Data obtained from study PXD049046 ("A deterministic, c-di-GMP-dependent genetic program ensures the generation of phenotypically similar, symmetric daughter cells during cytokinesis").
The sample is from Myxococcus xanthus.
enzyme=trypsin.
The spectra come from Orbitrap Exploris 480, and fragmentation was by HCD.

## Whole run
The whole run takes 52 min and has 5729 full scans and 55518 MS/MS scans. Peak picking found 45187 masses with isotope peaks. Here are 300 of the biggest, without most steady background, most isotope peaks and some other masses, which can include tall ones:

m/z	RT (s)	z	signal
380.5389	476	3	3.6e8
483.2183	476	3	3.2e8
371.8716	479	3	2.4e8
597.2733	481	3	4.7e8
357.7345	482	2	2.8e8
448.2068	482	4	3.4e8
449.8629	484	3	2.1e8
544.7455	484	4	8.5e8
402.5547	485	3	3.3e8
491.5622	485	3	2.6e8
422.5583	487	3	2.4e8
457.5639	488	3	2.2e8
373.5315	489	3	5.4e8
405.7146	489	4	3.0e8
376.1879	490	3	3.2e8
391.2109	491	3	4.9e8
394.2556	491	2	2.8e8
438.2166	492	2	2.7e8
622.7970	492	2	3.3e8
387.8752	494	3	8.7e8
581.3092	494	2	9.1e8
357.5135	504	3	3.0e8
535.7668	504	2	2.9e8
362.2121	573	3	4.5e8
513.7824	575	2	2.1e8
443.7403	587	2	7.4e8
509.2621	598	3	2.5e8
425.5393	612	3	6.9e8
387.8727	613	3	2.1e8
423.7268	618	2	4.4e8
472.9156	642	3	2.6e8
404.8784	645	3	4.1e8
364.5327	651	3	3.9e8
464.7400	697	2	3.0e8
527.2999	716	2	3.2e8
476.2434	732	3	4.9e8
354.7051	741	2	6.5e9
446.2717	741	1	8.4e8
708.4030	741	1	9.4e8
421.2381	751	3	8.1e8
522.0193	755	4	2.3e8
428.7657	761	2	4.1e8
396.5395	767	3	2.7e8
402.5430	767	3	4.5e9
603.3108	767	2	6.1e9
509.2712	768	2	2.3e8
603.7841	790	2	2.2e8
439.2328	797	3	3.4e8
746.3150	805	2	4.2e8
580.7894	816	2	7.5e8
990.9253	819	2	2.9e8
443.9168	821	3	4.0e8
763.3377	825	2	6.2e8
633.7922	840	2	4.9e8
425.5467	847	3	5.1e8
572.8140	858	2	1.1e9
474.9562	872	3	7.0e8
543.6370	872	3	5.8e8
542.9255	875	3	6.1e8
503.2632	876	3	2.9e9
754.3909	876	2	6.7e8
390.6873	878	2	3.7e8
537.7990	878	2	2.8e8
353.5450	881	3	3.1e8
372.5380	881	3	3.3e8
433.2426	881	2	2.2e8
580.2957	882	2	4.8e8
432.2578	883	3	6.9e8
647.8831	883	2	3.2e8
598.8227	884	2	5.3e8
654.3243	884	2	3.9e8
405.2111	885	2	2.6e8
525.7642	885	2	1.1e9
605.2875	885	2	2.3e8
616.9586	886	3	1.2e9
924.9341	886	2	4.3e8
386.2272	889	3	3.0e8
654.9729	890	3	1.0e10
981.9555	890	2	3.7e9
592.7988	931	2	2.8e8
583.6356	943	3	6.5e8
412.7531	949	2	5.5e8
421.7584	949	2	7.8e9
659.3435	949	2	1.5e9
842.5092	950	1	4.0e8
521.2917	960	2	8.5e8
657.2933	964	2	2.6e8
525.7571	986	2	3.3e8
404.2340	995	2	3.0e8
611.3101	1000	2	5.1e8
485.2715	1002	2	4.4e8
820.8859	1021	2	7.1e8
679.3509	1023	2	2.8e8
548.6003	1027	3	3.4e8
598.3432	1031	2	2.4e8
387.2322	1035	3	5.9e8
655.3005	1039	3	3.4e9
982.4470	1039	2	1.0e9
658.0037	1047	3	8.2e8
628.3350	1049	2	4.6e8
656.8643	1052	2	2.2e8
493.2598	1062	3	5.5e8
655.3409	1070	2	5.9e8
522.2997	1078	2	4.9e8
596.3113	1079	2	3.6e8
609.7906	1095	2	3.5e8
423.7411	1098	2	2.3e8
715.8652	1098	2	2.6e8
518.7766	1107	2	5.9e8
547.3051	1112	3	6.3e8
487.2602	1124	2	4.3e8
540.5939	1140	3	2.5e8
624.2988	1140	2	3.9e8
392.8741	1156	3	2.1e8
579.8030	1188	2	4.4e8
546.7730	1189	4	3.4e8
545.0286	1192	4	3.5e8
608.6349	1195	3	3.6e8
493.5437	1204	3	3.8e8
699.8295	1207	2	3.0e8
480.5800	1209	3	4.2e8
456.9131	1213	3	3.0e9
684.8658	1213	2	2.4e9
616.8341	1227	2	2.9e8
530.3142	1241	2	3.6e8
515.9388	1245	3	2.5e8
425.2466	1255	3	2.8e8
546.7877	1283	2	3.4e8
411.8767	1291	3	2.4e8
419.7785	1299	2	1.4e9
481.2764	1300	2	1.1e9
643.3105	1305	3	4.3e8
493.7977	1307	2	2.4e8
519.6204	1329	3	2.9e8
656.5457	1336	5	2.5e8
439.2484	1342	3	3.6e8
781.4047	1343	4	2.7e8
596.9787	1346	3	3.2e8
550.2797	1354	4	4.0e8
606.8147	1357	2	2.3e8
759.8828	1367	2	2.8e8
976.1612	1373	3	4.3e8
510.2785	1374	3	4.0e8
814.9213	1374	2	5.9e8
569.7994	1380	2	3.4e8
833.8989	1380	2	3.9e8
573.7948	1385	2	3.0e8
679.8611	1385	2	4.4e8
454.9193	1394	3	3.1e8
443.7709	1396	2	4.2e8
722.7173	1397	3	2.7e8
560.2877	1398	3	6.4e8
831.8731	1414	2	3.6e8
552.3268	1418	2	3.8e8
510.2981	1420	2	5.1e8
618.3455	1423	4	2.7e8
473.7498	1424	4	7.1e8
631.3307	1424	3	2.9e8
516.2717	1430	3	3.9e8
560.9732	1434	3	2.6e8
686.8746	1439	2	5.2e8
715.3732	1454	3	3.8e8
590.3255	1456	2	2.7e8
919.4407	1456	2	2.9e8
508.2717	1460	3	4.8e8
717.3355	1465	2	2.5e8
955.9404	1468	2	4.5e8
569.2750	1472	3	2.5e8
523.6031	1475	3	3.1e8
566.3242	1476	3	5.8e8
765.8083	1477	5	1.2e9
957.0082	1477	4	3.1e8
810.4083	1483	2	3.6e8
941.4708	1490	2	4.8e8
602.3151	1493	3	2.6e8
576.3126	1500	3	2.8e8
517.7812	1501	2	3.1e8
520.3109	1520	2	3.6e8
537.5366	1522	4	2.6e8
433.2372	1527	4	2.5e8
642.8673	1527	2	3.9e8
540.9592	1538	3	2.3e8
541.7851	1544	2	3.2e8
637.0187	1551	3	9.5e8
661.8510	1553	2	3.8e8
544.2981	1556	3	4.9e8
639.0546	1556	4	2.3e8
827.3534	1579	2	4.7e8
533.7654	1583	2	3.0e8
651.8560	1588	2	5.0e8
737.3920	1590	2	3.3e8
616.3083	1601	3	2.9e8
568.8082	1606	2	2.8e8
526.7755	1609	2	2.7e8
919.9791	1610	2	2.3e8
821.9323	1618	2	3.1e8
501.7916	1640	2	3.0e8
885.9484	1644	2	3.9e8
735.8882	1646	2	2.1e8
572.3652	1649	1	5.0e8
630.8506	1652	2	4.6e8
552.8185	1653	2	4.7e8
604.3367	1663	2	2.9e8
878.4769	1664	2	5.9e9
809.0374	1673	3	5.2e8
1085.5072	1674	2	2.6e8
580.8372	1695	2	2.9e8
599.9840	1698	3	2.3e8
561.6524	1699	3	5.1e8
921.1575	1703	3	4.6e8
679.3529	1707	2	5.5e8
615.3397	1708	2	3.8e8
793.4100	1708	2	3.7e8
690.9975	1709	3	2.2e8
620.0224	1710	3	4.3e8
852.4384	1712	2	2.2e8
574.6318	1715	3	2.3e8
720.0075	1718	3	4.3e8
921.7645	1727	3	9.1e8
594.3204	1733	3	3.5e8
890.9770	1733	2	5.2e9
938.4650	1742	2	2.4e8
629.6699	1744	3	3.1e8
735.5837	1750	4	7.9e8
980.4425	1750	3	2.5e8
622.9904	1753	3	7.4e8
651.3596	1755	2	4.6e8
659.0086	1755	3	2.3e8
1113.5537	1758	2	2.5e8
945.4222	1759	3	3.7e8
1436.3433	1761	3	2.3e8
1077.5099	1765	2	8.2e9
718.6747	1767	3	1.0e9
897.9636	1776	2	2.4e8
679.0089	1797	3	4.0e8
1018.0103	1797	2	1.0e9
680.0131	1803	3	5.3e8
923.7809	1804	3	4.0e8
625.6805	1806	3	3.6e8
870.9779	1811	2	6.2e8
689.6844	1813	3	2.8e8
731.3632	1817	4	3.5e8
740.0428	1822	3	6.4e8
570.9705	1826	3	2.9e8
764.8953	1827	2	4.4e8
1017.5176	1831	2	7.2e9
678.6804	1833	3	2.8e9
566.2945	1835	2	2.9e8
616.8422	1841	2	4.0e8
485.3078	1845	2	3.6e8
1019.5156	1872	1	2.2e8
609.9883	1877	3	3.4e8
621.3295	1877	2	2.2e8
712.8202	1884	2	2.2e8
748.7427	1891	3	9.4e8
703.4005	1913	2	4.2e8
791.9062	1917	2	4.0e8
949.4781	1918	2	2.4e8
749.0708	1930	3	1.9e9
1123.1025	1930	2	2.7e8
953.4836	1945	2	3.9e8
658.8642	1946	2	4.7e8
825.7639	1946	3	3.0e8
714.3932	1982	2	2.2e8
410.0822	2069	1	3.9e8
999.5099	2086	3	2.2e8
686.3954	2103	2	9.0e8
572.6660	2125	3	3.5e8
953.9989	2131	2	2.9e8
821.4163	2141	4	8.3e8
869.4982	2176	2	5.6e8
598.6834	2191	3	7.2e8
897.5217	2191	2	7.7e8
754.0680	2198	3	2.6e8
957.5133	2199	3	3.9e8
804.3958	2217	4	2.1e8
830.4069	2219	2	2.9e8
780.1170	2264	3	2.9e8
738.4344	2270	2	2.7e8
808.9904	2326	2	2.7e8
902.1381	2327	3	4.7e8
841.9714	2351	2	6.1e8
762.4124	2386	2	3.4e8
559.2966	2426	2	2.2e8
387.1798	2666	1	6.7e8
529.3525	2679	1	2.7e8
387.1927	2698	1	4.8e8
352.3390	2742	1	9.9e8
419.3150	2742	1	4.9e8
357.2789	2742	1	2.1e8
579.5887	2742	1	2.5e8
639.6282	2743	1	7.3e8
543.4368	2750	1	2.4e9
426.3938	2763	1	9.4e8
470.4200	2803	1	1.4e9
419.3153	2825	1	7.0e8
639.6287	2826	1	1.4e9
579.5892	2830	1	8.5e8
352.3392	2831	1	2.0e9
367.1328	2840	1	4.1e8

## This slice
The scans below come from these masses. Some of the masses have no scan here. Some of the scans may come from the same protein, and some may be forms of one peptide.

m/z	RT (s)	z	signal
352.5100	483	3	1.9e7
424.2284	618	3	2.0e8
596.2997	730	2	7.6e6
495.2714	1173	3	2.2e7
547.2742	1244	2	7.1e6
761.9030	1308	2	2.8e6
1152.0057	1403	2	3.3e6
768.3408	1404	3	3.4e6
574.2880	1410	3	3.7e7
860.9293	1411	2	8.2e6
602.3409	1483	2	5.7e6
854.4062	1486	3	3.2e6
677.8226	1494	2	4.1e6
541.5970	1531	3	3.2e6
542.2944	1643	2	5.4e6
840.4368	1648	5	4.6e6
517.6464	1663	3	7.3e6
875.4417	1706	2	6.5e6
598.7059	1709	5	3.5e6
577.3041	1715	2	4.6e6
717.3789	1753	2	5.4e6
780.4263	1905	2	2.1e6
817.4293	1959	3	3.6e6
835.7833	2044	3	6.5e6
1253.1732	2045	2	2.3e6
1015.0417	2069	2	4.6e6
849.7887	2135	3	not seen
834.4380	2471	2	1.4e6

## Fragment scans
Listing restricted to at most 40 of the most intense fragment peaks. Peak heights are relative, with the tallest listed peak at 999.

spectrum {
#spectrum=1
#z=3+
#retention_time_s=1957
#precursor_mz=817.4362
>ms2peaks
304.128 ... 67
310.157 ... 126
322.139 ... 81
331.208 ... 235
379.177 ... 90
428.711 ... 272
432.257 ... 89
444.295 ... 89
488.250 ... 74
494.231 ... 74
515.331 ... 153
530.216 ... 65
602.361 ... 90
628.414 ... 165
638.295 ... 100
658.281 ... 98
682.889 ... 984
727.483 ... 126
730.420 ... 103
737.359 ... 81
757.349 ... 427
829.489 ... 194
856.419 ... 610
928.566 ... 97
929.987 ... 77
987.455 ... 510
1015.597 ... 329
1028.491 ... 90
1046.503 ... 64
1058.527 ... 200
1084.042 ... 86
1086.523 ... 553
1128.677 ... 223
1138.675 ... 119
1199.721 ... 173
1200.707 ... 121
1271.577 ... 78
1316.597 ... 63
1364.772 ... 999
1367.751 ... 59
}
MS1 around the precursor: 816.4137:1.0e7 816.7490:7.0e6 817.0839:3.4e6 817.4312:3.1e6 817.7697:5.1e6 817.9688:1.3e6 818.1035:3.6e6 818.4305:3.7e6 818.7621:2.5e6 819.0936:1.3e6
Best hit: REEDGAVVMVPEGK[Biotin]VLAIGVR
Match probability: 90%
Other candidates: none
From: Transcriptional regulator (HNV28_12255, A0A7Y4IH90)
Marked peaks: y3 (331.21), b7^2 (379.18), b8^2 (428.71), y4 (444.30), b9^2 (494.23), y5 (515.33), b4 (530.22), y6 (628.41), int. PEGK[Biotin] (638.30), b6 (658.28), y11^2 (682.89), y7 (727.48), b7 (757.35), b8 (856.42), b9 (987.46), a10 (1058.53), b10 (1086.52), y9 (1138.68), y11 (1364.77)

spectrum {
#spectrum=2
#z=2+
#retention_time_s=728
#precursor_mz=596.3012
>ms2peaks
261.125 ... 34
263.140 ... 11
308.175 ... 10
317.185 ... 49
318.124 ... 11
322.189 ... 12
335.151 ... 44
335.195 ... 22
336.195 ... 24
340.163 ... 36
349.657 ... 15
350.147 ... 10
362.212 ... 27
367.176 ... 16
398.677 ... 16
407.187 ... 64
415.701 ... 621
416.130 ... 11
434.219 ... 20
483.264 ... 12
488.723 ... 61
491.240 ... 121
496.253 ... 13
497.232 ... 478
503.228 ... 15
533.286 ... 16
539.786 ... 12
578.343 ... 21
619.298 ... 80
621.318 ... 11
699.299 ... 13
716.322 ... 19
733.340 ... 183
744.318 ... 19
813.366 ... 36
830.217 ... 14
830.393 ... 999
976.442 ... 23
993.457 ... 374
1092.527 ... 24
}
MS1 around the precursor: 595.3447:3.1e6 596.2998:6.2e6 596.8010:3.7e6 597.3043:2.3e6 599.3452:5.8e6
Best hit: VVYPNQGVC[Carbamidomethyl]R
Match probability: 99%
Other candidates: none
From: Transcriptional regulator (HNV28_12255, A0A7Y4IH90)
Marked peaks: int. YP (261.13), int. VY (263.14), y2-NH3 (318.12), y2 (335.15), int. PNQ (340.16), y6^2 (367.18), y7-NH3^2 (407.19), y7^2 (415.70), y3 (434.22), y8-NH3^2 (488.72), y4 (491.24), int. PNQGV (496.25), y8^2 (497.23), int. YPNQ (503.23), y5 (619.30), y6 (733.34), y7-NH3 (813.37), y7 (830.39), y8 (993.46), y9 (1092.53)

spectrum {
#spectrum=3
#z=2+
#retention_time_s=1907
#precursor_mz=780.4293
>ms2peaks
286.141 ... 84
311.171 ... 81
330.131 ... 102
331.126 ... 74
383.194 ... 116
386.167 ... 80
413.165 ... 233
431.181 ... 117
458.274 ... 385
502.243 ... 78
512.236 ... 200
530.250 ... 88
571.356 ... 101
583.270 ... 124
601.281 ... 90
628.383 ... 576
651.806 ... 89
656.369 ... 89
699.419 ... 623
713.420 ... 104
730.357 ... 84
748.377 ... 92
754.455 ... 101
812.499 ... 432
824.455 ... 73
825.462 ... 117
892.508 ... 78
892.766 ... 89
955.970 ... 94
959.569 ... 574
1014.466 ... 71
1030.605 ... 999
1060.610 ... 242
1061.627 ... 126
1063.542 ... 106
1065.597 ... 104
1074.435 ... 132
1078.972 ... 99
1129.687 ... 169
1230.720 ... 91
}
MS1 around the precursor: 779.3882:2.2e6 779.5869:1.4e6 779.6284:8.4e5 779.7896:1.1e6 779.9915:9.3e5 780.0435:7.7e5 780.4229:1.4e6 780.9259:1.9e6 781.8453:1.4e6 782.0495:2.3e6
Best hit: AEETVAFLAGLPVSR
Match probability: 90%
Other candidates: none
From: DNA polymerase IV (dinB, A0AAE6KRW0)
Marked peaks: b3 (330.13), b4-H2O (413.17), b4 (431.18), y4 (458.27), b5-H2O (512.24), b5 (530.25), y5 (571.36), b6-H2O (583.27), b6 (601.28), y6 (628.38), y7 (699.42), y8 (812.50), y9 (959.57), y10 (1030.61), y11 (1129.69), y12 (1230.72)

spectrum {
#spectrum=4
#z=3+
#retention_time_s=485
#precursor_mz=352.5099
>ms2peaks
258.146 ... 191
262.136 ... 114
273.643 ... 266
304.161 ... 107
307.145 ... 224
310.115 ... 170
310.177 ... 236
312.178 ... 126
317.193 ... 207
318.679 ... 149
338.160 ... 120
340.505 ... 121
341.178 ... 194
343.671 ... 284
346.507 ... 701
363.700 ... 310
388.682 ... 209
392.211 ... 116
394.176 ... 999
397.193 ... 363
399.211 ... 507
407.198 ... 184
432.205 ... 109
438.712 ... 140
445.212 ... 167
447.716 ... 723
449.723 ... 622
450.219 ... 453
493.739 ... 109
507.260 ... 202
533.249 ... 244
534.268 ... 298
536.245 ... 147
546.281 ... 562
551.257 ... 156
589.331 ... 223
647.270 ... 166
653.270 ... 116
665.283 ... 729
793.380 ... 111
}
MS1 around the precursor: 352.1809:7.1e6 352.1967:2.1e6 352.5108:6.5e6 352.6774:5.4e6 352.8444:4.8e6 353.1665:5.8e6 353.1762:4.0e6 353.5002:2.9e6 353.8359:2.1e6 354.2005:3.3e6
Best hit: EKTYSHYK
Match probability: 90%
Other candidates: none
From: Immunity MXAN-0049 protein domain-containing protein (MXAN_2099, Q1DAJ6)
Marked peaks: b2 (258.15), y2 (310.18), b3-H2O (341.18), p-H2O^3 (346.51), y4 (534.27)

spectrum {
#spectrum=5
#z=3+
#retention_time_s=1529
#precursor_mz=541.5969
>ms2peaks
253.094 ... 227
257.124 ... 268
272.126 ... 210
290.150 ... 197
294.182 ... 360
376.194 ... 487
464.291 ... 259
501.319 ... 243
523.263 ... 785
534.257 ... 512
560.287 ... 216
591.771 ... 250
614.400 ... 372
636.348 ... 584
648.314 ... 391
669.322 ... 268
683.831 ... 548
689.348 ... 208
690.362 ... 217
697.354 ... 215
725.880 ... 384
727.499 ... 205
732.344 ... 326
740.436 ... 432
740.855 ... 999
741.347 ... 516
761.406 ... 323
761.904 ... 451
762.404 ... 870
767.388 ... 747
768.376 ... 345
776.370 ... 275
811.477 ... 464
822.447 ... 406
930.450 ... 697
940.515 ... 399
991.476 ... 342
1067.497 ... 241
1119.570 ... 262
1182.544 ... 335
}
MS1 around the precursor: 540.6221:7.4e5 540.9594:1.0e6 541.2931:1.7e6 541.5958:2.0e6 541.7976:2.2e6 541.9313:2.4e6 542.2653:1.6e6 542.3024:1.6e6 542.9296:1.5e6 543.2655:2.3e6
Best hit: AANALDHYMLFSNR
Match probability: 99%
Other candidates: none
From: ABC-three component systems C-terminal domain-containing protein (MXAN_1904, Q1DB24)
Marked peaks: int. DH (253.09), b3 (257.12), y3 (376.19), y4 (523.26), y8^2 (534.26), y9^2 (591.77), y5 (636.35), y10^2 (648.31), y11^2 (683.83), y12-NH3^2 (732.34), y12^2 (740.86), y6 (767.39), y13^2 (776.37), y7 (930.45), y9 (1182.54)

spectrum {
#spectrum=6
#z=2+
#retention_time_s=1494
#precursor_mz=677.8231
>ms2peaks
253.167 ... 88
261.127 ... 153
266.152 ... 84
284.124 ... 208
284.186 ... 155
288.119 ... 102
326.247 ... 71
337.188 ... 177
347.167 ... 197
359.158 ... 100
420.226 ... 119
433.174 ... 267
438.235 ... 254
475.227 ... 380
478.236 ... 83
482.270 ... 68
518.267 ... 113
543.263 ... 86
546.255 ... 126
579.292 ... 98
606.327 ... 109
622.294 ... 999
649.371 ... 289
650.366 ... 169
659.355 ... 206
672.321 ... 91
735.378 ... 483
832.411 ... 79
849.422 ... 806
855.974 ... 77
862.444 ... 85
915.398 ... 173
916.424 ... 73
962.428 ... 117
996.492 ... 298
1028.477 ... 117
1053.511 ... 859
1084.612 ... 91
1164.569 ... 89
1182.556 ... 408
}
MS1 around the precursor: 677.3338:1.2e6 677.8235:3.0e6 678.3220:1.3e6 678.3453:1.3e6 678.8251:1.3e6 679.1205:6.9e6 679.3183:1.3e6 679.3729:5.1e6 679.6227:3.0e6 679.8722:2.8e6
Best hit: ATEGFNLFQDGR
Match probability: 99%
Other candidates: none
From: Tetratricopeptide repeat protein (MXAN_2461, Q1D9J2)
Marked peaks: b3-H2O (284.12), int. TEG (288.12), y3 (347.17), b4 (359.16), y4 (475.23), y5 (622.29), y6 (735.38), y7 (849.42), y8 (996.49), y9 (1053.51), y10 (1182.56)

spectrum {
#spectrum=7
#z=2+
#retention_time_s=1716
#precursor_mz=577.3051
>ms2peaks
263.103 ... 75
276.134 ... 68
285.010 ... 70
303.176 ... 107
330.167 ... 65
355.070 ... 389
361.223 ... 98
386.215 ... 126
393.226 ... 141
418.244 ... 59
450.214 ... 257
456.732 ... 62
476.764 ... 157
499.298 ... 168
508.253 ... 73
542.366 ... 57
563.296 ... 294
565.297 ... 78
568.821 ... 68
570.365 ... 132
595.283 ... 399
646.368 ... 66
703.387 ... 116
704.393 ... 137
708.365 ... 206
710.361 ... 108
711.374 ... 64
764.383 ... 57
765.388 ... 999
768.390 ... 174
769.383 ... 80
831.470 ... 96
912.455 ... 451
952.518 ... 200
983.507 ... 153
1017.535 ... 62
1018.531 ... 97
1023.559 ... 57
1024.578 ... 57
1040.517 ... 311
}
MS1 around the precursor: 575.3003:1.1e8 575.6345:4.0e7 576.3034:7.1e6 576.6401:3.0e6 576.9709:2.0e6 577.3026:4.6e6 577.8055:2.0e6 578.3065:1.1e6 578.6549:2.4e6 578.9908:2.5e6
Best hit: LGAFGLSDAFR
Match probability: 99%
Other candidates: none
From: Exodeoxyribonuclease III (BHS09_25950, A0AAE6G365)
Marked peaks: int. GAF (276.13), y3 (393.23), y8^2 (456.73), y4 (508.25), y5 (595.28), y6 (708.37), y7 (765.39), y8 (912.46), y9 (983.51), y10 (1040.52)
Probably mixed in: KLGTGLFGGEGFIM[Oxidation]QR, charge 3, m/z 576.30; its peaks: y2 (303.18), y3 (450.21), y4 (563.30), b6 (570.37), y5 (710.36), b9 (831.47), b11 (1017.54)

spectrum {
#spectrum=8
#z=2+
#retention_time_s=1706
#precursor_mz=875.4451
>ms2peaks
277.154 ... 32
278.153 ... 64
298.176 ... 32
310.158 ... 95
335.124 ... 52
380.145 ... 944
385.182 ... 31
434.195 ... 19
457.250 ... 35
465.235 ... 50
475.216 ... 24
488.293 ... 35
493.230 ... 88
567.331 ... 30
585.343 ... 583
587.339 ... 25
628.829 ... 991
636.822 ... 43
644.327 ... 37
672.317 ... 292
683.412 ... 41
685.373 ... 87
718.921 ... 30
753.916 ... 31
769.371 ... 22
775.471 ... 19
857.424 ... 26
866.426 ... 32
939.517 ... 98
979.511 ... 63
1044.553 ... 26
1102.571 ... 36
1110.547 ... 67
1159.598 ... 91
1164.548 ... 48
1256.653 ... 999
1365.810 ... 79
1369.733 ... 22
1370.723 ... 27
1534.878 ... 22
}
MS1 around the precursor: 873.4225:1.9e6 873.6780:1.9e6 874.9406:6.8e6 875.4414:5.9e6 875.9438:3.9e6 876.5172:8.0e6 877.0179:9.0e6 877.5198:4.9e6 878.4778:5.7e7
Best hit: SEYLPGYK[Biotin]PPLMK at M+1
Match probability: 90%
Other candidates: none
From: Immunity MXAN-0049 protein domain-containing protein (MXAN_2099, Q1DAJ6)
Marked peaks: int. YL (277.15), y2 (278.15), b3 (380.15), a4 (465.24), b4-H2O (475.22), y4 (488.29), b4 (493.23), y5 (585.34), y9^2 (628.83), int. PGYK[Biotin] (672.32), y10^2 (685.37), int. PGYK[Biotin]P (769.37), p-NH3^2 (866.43), y6 (939.52), y7 (1102.57), y8 (1159.60), b8 (1164.55), y9 (1256.65), y10 (1369.73)

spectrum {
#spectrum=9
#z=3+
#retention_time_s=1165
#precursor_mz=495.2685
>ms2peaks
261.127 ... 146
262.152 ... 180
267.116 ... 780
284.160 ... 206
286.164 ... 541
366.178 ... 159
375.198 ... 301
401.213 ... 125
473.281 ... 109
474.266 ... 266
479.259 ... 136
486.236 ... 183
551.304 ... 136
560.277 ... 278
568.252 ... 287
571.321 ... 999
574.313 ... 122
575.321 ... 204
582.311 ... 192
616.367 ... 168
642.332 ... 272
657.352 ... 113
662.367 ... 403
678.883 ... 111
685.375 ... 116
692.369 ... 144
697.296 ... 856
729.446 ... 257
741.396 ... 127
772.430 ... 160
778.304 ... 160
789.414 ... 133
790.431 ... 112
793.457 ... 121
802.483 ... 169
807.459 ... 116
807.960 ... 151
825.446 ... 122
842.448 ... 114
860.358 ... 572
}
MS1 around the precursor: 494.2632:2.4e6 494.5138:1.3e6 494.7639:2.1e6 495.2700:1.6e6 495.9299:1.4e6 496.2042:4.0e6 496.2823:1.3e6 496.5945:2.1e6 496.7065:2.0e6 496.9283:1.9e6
Best hit: IDHLYVTAPVAER
Match probability: 99%
Other candidates: none
From: Exodeoxyribonuclease III (BHS09_25950, A0AAE6G365)
Marked peaks: y5^2 (286.16), b3 (366.18), y3 (375.20), y4 (474.27), b4 (479.26), y10-NH3^2 (551.30), y5 (571.32), b5 (642.33), b6 (741.40), y8-NH3 (825.45), b7 (842.45)

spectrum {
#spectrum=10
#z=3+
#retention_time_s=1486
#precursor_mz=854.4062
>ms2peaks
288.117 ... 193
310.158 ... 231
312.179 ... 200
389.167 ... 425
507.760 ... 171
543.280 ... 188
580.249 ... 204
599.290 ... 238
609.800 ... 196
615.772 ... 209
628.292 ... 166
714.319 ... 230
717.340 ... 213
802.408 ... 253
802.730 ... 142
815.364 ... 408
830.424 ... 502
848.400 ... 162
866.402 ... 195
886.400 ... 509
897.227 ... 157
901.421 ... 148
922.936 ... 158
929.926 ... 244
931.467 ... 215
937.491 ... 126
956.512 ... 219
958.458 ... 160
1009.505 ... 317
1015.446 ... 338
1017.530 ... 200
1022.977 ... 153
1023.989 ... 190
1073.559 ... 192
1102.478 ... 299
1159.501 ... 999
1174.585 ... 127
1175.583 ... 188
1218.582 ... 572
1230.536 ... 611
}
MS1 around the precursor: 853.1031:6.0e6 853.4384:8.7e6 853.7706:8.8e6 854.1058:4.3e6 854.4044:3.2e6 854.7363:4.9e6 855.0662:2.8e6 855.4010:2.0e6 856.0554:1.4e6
Best hit: FGSK[Biotin]AITTADIAGSEATDSAEHR
Match probability: 55%
Other candidates: none
From: DNA polymerase IV (dinB, A0AAE6KRW0), if the peptide is right
Marked peaks: int. TAD (288.12), y2 (312.18), int. TTAD (389.17), b8-H2O^2 (507.76), b9-H2O^2 (543.28), y11^2 (580.25), y5 (599.29), b10^2 (609.80), y12^2 (615.77), b4-H2O (628.29), y6 (714.32), b5 (717.34), y7 (815.36), b6 (830.42), p-H2O^3 (848.40), y17^2 (866.40), y8 (886.40), y18^2 (922.94), b7 (931.47), y19^2 (958.46), y9 (1015.45), y10 (1102.48), y11 (1159.50), b10 (1218.58), y12 (1230.54)

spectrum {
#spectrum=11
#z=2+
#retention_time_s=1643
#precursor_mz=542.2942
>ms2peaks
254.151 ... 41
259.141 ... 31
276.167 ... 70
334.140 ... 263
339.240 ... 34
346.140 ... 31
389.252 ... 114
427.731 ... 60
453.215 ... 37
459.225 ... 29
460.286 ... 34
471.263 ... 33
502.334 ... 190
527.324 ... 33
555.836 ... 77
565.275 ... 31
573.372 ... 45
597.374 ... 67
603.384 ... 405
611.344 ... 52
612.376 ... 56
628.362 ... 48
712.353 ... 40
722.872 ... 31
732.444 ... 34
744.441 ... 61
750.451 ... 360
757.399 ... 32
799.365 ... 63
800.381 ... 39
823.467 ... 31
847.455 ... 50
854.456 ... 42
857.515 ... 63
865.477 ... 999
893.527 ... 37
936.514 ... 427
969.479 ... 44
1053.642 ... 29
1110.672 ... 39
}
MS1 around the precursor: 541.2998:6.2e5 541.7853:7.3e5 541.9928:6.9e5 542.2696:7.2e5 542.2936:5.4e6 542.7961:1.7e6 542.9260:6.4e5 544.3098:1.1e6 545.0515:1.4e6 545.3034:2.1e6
Best hit: FADFTLITR
Match probability: 99%
Other candidates: none
From: DNA polymerase IV (dinB, A0AAE6KRW0)
Marked peaks: y2-NH3 (259.14), y2 (276.17), b3 (334.14), y3 (389.25), y4 (502.33), y5 (603.38), y6-H2O (732.44), y6 (750.45), y7 (865.48), y8 (936.51)

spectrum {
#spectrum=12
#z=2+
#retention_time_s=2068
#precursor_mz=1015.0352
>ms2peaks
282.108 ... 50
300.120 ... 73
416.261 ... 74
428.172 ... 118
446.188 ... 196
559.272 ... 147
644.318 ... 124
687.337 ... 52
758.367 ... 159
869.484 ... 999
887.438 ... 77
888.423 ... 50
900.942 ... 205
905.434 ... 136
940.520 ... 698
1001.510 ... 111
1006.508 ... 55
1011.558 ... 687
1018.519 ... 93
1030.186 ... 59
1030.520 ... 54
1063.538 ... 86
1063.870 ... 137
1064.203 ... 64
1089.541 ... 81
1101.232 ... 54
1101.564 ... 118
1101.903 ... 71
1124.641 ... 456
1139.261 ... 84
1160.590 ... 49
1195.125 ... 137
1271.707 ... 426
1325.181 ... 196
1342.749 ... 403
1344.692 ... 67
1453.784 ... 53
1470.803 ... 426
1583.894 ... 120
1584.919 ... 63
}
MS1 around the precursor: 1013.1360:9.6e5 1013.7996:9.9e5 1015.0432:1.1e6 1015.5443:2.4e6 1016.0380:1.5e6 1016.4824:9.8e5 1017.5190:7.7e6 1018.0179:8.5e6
Best hit: DTTQIQAFLAAPENLQLR
Match probability: 99%
Other candidates: none
From: ABC-three component systems C-terminal domain-containing protein (MXAN_1904, Q1DB24)
Marked peaks: b3-H2O (300.12), y3 (416.26), b4 (446.19), b5 (559.27), b7 (758.37), y7 (869.48), b8 (905.43), y8 (940.52), y9 (1011.56), b9 (1018.52), y10 (1124.64), b11 (1160.59), y11 (1271.71), y12 (1342.75), y13-NH3 (1453.78), y13 (1470.80), y14 (1583.89)

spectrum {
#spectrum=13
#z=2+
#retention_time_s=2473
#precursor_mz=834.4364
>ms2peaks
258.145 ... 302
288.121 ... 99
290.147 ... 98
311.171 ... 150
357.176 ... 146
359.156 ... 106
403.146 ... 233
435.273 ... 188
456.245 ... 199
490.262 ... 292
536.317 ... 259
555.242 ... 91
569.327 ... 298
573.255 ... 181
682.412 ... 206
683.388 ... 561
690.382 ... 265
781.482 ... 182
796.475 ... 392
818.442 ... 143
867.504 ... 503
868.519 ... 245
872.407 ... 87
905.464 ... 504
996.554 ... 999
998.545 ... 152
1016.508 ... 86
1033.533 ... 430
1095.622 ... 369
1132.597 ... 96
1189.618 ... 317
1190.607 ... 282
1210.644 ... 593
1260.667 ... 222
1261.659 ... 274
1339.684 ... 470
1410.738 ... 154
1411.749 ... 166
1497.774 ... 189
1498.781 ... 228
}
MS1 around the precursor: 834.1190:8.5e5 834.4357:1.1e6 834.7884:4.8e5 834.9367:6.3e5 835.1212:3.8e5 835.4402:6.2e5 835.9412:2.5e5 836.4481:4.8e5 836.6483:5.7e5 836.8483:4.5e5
Best hit: VASAEDVEAIFTFLR
Match probability: 99%
Other candidates: none
From: Transcriptional regulator (HNV28_12255, A0A7Y4IH90)
Marked peaks: b3 (258.15), int. SAE (288.12), b4-H2O (311.17), int. ASAE (359.16), int. SAED (403.15), y3 (435.27), y8-NH3^2 (490.26), y4 (536.32), b6-H2O (555.24), b6 (573.26), y5 (683.39), y6 (796.48), y7 (867.50), b9 (872.41), y8 (996.55), y9 (1095.62), y10 (1210.64), y11 (1339.68), y12 (1410.74), y12 M+1 (1411.75), y13 (1497.77), y13 M+1 (1498.78)
Probably mixed in: VLDGAILVLC[Carbamidomethyl]SVAGVQSQSITVDR, charge 3, m/z 834.11; its peaks: y2 (290.15), b5 (456.25), b6 (569.33), b7 (682.41), y6 (690.38), b8 (781.48), y7 (818.44), y8 (905.46), y9 (1033.53), y10 (1132.60), y11 (1189.62)

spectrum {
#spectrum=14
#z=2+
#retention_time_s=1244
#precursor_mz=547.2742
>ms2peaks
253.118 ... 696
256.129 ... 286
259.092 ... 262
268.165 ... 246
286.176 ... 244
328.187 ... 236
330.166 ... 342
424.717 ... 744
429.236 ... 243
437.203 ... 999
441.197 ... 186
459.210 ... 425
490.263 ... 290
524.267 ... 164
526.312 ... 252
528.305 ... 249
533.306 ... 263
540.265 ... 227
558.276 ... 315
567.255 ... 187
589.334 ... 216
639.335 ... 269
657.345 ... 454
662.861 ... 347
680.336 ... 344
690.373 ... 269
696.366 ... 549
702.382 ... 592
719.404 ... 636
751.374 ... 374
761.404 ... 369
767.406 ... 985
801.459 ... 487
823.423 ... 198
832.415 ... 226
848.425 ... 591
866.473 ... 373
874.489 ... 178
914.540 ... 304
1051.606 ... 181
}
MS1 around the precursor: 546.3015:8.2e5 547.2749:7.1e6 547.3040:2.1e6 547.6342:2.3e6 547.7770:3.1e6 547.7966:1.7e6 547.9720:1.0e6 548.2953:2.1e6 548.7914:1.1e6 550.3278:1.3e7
Best hit: VVSLEEPSAY
Match probability: 90%
Other candidates: none
From: Immunity MXAN-0049 protein domain-containing protein (MXAN_2099, Q1DAJ6)
Marked peaks: y2 (253.12), int. PSA (256.13), b3-H2O (268.17), b3 (286.18), int. SLE (330.17), int. VSLE (429.24), y4 (437.20), int. SLEE (459.21), b5 (528.31), b6-H2O (639.34), b6 (657.35), b8-H2O (823.42)

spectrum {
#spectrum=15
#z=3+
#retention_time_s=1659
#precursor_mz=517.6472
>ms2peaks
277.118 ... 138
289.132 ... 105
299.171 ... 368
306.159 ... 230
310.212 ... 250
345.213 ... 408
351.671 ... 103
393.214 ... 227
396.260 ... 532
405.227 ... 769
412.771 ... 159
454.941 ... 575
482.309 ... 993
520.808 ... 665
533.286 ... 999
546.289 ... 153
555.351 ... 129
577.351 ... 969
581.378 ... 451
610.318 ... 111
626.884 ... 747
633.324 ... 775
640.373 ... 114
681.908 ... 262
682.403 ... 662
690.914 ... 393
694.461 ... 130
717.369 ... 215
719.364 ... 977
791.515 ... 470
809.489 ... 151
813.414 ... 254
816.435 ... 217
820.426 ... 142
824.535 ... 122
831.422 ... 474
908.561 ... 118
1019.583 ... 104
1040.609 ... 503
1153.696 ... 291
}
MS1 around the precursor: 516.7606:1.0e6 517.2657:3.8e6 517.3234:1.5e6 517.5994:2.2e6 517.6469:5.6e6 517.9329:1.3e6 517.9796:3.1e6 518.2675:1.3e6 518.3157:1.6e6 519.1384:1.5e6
Best hit: GLQVLSELRPLPTK
Match probability: 99%
Other candidates: none
From: Transcriptional regulator (HNV28_12255, A0A7Y4IH90)
Marked peaks: b3 (299.17), y3 (345.21), y7^2 (412.77), y9^2 (520.81), y5 (555.35), y10^2 (577.35), y11^2 (626.88), y12-H2O^2 (681.91), y12-NH3^2 (682.40), y12^2 (690.91), y7 (824.54), y9 (1040.61), y10 (1153.70)
Probably mixed in: KFELDPTWQVMR, charge 3, m/z 517.27; its peaks: y2 (306.16), y3 (405.23), y4 (533.29), b5 (633.32), y5 (719.36), b7 (831.42)

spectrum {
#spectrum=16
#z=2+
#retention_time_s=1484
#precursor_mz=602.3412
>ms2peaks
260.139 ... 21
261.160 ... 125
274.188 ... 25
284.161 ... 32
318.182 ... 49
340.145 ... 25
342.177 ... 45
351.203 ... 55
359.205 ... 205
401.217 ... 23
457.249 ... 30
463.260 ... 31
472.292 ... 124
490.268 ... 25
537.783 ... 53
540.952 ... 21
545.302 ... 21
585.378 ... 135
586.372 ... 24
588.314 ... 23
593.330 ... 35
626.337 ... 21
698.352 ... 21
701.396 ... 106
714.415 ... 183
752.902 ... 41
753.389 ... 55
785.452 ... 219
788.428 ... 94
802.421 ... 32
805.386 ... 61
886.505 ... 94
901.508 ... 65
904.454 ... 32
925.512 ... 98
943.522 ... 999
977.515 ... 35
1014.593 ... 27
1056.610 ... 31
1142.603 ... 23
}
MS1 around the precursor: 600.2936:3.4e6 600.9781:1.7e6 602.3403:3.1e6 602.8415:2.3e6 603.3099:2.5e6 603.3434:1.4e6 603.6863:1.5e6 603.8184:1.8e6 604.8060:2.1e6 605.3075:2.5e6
Best hit: FIGTAELLPSR
Match probability: 99%
Other candidates: none
From: ABC-three component systems C-terminal domain-containing protein (MXAN_1904, Q1DB24)
Marked peaks: b2 (261.16), b3 (318.18), y3-NH3 (342.18), y3 (359.21), b4-H2O (401.22), y9-H2O^2 (463.26), y4 (472.29), b5 (490.27), y5 (585.38), p-H2O^2 (593.33), y6 (714.42), y7 (785.45), y8 (886.51), y9-H2O (925.51), y9 (943.52), y10 (1056.61)
Probably mixed in: MTWDNAALLSPETAKR, charge 3, m/z 601.97; its peaks: y6 (701.40), y7 (788.43), y8 (901.51), y9 (1014.59)

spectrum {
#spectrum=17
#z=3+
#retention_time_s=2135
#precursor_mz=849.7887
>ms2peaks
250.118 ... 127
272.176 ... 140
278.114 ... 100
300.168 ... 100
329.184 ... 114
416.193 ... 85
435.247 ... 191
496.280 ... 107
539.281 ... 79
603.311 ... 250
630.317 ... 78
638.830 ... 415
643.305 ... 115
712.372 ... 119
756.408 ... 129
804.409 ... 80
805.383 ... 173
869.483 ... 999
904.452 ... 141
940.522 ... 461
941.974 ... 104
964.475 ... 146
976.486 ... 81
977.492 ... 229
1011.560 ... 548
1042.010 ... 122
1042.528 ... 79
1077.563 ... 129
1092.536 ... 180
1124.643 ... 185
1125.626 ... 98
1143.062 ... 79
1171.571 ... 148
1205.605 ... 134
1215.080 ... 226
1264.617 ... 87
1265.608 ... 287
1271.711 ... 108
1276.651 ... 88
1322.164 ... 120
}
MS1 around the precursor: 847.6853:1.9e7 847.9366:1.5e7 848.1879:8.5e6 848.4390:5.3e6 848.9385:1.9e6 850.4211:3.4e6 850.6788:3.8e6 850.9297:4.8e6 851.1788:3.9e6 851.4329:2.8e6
Compared with scan 12, the neutral mass is about 518.29 Da heavier. The peaks in common include scan 12's y7, y8, y9, y10 and y11. Moved by the same mass: scan 12's b4 to 964.48 (b8 here), b5 to 1077.56 (b9 here), b7 to 1276.65 (b11 here).
Best hit: NYLKDTTQIQAFLAAPENLQLR
Match probability: 90%
Other candidates: none
From: ABC-three component systems C-terminal domain-containing protein (MXAN_1904, Q1DB24)
Marked peaks: a2 (250.12), b2 (278.11), y7^2 (435.25), b9^2 (539.28), b10^2 (603.31), b11-NH3^2 (630.32), b11^2 (638.83), b12^2 (712.37), y7 (869.48), y8 (940.52), b8 (964.48), y9 (1011.56), b9 (1077.56), y10 (1124.64), b10 (1205.61), y11 (1271.71), b11 (1276.65)

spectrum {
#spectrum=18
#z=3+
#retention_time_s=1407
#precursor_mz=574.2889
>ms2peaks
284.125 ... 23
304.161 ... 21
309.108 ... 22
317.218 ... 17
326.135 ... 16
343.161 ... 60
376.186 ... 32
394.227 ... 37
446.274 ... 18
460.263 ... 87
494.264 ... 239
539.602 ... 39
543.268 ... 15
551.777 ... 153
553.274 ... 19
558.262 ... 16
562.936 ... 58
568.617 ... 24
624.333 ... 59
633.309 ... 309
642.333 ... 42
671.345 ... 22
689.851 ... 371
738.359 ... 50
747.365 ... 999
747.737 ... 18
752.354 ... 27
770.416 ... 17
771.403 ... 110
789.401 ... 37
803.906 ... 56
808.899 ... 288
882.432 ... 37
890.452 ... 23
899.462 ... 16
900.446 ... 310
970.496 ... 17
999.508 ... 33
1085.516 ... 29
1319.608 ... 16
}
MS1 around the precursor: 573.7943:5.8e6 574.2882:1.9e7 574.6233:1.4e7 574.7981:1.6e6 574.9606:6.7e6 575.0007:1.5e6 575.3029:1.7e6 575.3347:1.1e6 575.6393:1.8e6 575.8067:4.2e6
Best hit: NLDLYDAEVIDRER
Match probability: 99%
Other candidates: none
From: Immunity MXAN-0049 protein domain-containing protein (MXAN_2099, Q1DAJ6)
Marked peaks: y2 (304.16), b3-NH3 (326.14), b3 (343.16), y6^2 (394.23), y3 (460.26), y8^2 (494.26), y9-NH3^2 (543.27), y9^2 (551.78), y4-NH3 (558.26), p-NH3^3 (568.62), y10^2 (633.31), y5-NH3 (671.35), y11^2 (689.85), y12-H2O^2 (738.36), y12^2 (747.37), y6-NH3 (770.42), y13^2 (803.91), y7-NH3 (899.46), y8-NH3 (970.50), y9-NH3 (1085.52)
Probably mixed in: FVEFYGSGLK, charge 2, m/z 573.79; its peaks: y3 (317.22), b3 (376.19), y6 (624.33), y7 (771.40), y8 (900.45), y9 (999.51)

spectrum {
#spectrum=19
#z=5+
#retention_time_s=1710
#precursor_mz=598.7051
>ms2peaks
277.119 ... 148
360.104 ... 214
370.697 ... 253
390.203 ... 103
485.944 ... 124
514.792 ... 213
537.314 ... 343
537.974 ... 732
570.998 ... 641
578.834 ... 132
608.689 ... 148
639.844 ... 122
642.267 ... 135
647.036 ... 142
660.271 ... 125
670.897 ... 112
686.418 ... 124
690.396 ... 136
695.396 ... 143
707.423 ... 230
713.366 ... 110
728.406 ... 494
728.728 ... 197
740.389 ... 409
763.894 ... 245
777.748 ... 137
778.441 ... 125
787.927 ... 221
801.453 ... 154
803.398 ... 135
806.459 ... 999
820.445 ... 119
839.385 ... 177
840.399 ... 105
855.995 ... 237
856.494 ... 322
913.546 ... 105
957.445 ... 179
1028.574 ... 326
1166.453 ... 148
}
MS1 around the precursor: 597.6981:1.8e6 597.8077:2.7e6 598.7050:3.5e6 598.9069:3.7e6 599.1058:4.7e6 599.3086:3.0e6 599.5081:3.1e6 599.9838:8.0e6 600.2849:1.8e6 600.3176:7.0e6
Best hit: SVGAEDTFDEDLVGVDALKPHVHAQALR
Match probability: 90%
Other candidates: none
From: DNA polymerase IV (dinB, A0AAE6KRW0)
Marked peaks: int. DED (360.10), y13^3 (485.94), y9^2 (514.79), y15^3 (537.97), y16^3 (571.00), y10^2 (578.83), y17^3 (608.69), b7-H2O (642.27), y18^3 (647.04), y12^2 (670.90), y6 (695.40), y13^2 (728.41), y15^2 (806.46), y16^2 (856.00), y16^2 M+1 (856.49), y9 (1028.57), b11 (1166.45)

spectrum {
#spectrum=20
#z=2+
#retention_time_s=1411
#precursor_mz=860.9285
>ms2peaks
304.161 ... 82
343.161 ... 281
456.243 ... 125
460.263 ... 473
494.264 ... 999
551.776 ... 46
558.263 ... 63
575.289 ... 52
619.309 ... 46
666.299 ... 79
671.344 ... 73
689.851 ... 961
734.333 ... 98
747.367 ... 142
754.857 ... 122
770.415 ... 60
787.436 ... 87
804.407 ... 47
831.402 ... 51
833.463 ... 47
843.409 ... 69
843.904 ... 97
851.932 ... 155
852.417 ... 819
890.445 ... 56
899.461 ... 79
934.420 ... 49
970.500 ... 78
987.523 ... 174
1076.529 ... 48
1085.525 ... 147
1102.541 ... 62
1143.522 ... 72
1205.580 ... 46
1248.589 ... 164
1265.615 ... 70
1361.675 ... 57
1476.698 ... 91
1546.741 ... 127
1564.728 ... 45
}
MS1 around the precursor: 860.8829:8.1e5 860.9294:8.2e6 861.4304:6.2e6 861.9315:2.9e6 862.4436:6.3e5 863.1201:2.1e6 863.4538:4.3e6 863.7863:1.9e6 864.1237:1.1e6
Same neutral mass as scan 18, at another charge and at about the same time. Recurring here: that scan's b3, y2, y3, y8^2, y9^2, y11^2 and y12^2.
Best hit: NLDLYDAEVIDRER
Match probability: 99%
Other candidates: none
From: Immunity MXAN-0049 protein domain-containing protein (MXAN_2099, Q1DAJ6)
Marked peaks: y2 (304.16), b3 (343.16), b4 (456.24), y3 (460.26), y8^2 (494.26), y9^2 (551.78), y4-NH3 (558.26), y4 (575.29), b5 (619.31), y5-NH3 (671.34), y11^2 (689.85), b6 (734.33), y12^2 (747.37), y6-NH3 (770.42), y6 (787.44), p-H2O^2 (851.93), p-NH3^2 (852.42), y7-NH3 (899.46), b8 (934.42), y8-NH3 (970.50), y8 (987.52), y9-NH3 (1085.53), y9 (1102.54), y10-NH3 (1248.59), y10 (1265.62), y11-NH3 (1361.68), y12-NH3 (1476.70), b13 (1546.74)

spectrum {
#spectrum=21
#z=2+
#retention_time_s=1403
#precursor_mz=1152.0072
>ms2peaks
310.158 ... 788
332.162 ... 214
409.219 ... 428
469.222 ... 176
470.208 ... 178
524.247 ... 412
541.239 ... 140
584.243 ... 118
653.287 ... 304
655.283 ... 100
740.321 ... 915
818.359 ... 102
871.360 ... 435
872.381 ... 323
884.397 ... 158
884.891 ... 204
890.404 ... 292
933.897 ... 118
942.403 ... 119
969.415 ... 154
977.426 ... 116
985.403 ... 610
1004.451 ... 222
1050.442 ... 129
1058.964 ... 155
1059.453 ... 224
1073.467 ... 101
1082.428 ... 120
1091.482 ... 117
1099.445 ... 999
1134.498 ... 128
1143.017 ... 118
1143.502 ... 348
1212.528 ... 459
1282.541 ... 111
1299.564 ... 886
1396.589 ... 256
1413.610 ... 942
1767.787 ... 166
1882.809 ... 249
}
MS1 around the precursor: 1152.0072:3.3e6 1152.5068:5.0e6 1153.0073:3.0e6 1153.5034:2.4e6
Best hit: VSYADK[Biotin]NSLNNMSEDYAR
Match probability: 90%
Other candidates: none
From: ABC-three component systems C-terminal domain-containing protein (MXAN_1904, Q1DB24)
Marked peaks: b3-H2O (332.16), y3 (409.22), int. K[Biotin]N (469.22), int. DK[Biotin] (470.21), y4 (524.25), y5 (653.29), int. ADK[Biotin]N (655.28), y6 (740.32), y7 (871.36), y13^2 (884.40), b6 (890.40), y15^2 (977.43), y8 (985.40), b7 (1004.45), y16-NH3^2 (1050.44), y16^2 (1058.96), b8-H2O (1073.47), y9-NH3 (1082.43), b8 (1091.48), y9 (1099.45), p-NH3^2 (1143.50), y10 (1212.53), y11-NH3 (1282.54), y11 (1299.56), y12-NH3 (1396.59), y12 (1413.61), y13 (1767.79), y14 (1882.81)

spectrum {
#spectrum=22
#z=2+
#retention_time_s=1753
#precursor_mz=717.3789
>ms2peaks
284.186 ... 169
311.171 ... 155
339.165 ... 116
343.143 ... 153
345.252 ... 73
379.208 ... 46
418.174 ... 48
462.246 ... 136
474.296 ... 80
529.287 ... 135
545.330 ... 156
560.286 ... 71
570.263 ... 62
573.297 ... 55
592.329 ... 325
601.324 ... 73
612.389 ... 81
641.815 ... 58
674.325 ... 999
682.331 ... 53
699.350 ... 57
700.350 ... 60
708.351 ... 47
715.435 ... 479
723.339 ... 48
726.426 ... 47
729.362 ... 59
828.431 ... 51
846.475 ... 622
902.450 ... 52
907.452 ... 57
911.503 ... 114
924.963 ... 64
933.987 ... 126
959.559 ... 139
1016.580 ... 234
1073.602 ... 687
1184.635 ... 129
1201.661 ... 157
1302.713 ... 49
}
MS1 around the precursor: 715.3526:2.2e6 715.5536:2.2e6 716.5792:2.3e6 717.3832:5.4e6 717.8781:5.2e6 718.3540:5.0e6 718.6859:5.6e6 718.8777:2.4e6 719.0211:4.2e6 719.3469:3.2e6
Best hit: MTQGGIMGLAEVVK
Match probability: 99%
Other candidates: none
From: Transcriptional regulator (HNV28_12255, A0A7Y4IH90)
Marked peaks: b3-H2O (343.14), y3 (345.25), b4 (418.17), y4 (474.30), y5 (545.33), y12-H2O^2 (592.33), y7 (715.44), y8 (846.48), y9 (959.56), y10 (1016.58), y11 (1073.60), y12-NH3 (1184.64), y12 (1201.66), y13 (1302.71)

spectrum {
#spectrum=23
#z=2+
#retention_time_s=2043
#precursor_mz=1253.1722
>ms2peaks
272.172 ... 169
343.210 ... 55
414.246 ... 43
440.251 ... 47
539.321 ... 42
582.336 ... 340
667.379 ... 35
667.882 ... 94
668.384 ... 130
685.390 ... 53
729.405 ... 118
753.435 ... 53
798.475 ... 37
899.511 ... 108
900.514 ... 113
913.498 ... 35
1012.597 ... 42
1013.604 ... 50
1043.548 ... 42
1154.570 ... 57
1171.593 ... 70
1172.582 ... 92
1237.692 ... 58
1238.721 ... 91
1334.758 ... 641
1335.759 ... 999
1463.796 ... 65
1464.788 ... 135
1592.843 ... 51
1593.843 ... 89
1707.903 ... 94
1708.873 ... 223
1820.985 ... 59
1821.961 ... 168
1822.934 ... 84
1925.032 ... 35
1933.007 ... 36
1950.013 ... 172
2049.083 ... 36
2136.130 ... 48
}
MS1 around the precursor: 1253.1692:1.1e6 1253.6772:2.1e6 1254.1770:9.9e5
Best hit: LTGVSVQLDEEPPQLGLFPAAAPR
Match probability: 99%
Other candidates: none
From: DNA polymerase IV (dinB, A0AAE6KRW0)
Marked peaks: y2 (272.17), y3 (343.21), y4 (414.25), b5-H2O (440.25), b6-H2O (539.32), y6 (582.34), b7-H2O (667.38), y13^2 (667.88), y13^2 M+1 (668.38), b7 (685.39), y7 (729.41), b8 (798.48), y9 (899.51), y9 M+1 (900.51), b9 (913.50), y10 (1012.60), y10 M+1 (1013.60), b11-NH3 (1154.57), b11 (1171.59), y13 (1334.76), y13 M+1 (1335.76), y14 (1463.80), y15 (1592.84), y15 M+1 (1593.84)

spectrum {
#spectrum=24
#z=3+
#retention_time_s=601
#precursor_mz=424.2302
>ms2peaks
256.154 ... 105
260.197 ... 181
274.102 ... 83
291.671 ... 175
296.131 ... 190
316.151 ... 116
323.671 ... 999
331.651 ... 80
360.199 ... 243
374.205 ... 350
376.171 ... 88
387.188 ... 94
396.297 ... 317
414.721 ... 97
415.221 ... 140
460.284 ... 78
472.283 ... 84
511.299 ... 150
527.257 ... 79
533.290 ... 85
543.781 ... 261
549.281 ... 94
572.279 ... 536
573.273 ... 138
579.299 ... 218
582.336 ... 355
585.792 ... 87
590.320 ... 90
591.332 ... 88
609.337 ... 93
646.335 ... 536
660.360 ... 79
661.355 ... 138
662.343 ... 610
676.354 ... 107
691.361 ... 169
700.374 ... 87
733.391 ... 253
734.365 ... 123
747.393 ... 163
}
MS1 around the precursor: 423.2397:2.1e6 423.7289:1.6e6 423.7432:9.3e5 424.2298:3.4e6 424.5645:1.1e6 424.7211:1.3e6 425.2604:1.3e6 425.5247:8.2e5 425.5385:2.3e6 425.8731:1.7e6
Best hit: IASDLAKPN[Deamidated]GQR
Match probability: 95%
Other candidates: none
From: DNA polymerase IV (dinB, A0AAE6KRW0)
Marked peaks: y3 (360.20), b4 (387.19), y10^2 (543.78), y5 (572.28), y11^2 (579.30), y6 (700.37)

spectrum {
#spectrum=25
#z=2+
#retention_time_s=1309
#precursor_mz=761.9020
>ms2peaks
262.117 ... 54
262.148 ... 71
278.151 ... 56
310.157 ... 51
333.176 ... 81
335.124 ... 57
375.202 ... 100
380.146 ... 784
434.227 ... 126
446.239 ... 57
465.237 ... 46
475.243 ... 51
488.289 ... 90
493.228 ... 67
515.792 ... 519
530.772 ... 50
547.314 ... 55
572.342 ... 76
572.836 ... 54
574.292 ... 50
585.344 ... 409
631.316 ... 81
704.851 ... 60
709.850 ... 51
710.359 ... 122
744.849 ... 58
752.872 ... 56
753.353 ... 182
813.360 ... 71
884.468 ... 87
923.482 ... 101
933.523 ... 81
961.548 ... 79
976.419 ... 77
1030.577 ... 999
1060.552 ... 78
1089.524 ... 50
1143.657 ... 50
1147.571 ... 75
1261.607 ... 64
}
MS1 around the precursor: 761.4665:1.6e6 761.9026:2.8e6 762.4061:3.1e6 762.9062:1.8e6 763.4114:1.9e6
Best hit: SEYLPGYKPPLMK
Match probability: 99%
Other candidates: none
From: Immunity MXAN-0049 protein domain-containing protein (MXAN_2099, Q1DAJ6)
Marked peaks: y2 (278.15), b3 (380.15), int. PGYK (446.24), a4 (465.24), y4 (488.29), b4 (493.23), y9^2 (515.79), y5 (585.34), y8 (933.52), y9 (1030.58), y10 (1143.66)

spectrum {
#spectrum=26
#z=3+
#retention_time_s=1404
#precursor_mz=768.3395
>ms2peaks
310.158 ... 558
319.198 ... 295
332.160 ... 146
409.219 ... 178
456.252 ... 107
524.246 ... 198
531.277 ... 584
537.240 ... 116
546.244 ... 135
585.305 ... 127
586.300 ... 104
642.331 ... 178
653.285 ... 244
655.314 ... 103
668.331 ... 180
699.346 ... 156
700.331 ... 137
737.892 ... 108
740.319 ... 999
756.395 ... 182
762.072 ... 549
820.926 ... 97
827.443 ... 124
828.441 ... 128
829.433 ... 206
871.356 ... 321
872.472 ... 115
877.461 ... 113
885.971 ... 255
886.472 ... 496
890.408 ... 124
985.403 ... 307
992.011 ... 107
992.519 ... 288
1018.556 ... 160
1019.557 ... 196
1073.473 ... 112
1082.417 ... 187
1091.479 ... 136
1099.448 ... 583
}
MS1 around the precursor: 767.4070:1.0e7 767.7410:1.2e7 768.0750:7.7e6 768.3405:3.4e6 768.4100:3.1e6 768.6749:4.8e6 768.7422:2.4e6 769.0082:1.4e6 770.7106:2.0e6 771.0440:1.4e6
The same neutral mass as scan 21, at another charge and at about the same time. The peaks in common include scan 21's b8, y3, y4, y5, y6, y7, y8 and y9.
Best hit: VSYADK[Biotin]NSLNNMSEDYAR
Match probability: 90%
Other candidates: none
From: ABC-three component systems C-terminal domain-containing protein (MXAN_1904, Q1DB24)
Marked peaks: b3-H2O (332.16), y3 (409.22), y4 (524.25), b8-H2O^2 (537.24), b8^2 (546.24), y5 (653.29), y6 (740.32), y7 (871.36), b6 (890.41), y8 (985.40), b8-H2O (1073.47), y9-NH3 (1082.42), b8 (1091.48), y9 (1099.45)

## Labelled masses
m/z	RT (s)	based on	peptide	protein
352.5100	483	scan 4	EKTYSHYK	Immunity MXAN-0049 protein domain-containing protein (Q1DAJ6)
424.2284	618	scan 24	IASDLAKPN[Deamidated]GQR	dinB
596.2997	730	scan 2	VVYPNQGVC[Carbamidomethyl]R	Transcriptional regulator (A0A7Y4IH90)
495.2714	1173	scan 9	IDHLYVTAPVAER	Exodeoxyribonuclease III (A0AAE6G365)
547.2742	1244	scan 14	VVSLEEPSAY	Immunity MXAN-0049 protein domain-containing protein (Q1DAJ6)
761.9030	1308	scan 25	SEYLPGYKPPLMK	Immunity MXAN-0049 protein domain-containing protein (Q1DAJ6)
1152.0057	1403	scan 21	VSYADK[Biotin]NSLNNMSEDYAR	ABC-three component systems C-terminal domain-containing protein (Q1DB24)
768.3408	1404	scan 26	VSYADK[Biotin]NSLNNMSEDYAR	ABC-three component systems C-terminal domain-containing protein (Q1DB24)
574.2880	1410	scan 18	NLDLYDAEVIDRER	Immunity MXAN-0049 protein domain-containing protein (Q1DAJ6)
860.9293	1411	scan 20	NLDLYDAEVIDRER	Immunity MXAN-0049 protein domain-containing protein (Q1DAJ6)
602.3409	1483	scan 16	FIGTAELLPSR	ABC-three component systems C-terminal domain-containing protein (Q1DB24)
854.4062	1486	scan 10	FGSK[Biotin]AITTADIAGSEATDSAEHR (uncertain)	dinB, if the peptide is right
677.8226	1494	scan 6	ATEGFNLFQDGR	Tetratricopeptide repeat protein (Q1D9J2)
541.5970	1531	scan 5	AANALDHYMLFSNR	ABC-three component systems C-terminal domain-containing protein (Q1DB24)
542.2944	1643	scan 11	FADFTLITR	dinB
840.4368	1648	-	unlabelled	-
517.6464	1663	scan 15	GLQVLSELRPLPTK	Transcriptional regulator (A0A7Y4IH90)
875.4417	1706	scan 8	SEYLPGYK[Biotin]PPLMK at M+1	Immunity MXAN-0049 protein domain-containing protein (Q1DAJ6)
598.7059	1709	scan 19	SVGAEDTFDEDLVGVDALKPHVHAQALR	dinB
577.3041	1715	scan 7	LGAFGLSDAFR	Exodeoxyribonuclease III (A0AAE6G365)
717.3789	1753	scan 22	MTQGGIMGLAEVVK	Transcriptional regulator (A0A7Y4IH90)
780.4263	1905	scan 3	AEETVAFLAGLPVSR	dinB
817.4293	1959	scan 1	REEDGAVVMVPEGK[Biotin]VLAIGVR	Transcriptional regulator (A0A7Y4IH90)
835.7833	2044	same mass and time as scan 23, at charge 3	LTGVSVQLDEEPPQLGLFPAAAPR	dinB
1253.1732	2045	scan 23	LTGVSVQLDEEPPQLGLFPAAAPR	dinB
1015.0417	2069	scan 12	DTTQIQAFLAAPENLQLR	ABC-three component systems C-terminal domain-containing protein (Q1DB24)
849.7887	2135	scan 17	NYLKDTTQIQAFLAAPENLQLR	ABC-three component systems C-terminal domain-containing protein (Q1DB24)
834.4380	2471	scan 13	VASAEDVEAIFTFLR	Transcriptional regulator (A0A7Y4IH90)

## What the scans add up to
- Scans 1, 2, 13, 15 and 22: 5 peptides of Transcriptional regulator (HNV28_12255, A0A7Y4IH90). These scans cover residues 16-25, 46-66, 68-82 and 103-130 of its 317 residues.
- Scans 3, 11, 19, 23 and 24: 5 peptides of DNA polymerase IV (dinB, A0AAE6KRW0). These scans cover residues 150-161, 165-179, 241-268, 289-297 and 330-353 of its 402 residues. Scan 10 may belong here too.
- Scans 4, 8, 14, 18, 20 and 25: 4 peptides of Immunity MXAN-0049 protein domain-containing protein (MXAN_2099, Q1DAJ6). These scans cover residues 50-71, 87-99 and 145-154 of its 154 residues.
- Scans 5, 12, 16, 17, 21 and 26: 5 peptides of ABC-three component systems C-terminal domain-containing protein (MXAN_1904, Q1DB24). These scans cover residues 44-54, 103-116, 205-222 and 227-248 of its 320 residues.
- Scans 7 and 9: 2 peptides of Exodeoxyribonuclease III (BHS09_25950, A0AAE6G365). These scans cover residues 179-189 and 216-228 of its 256 residues.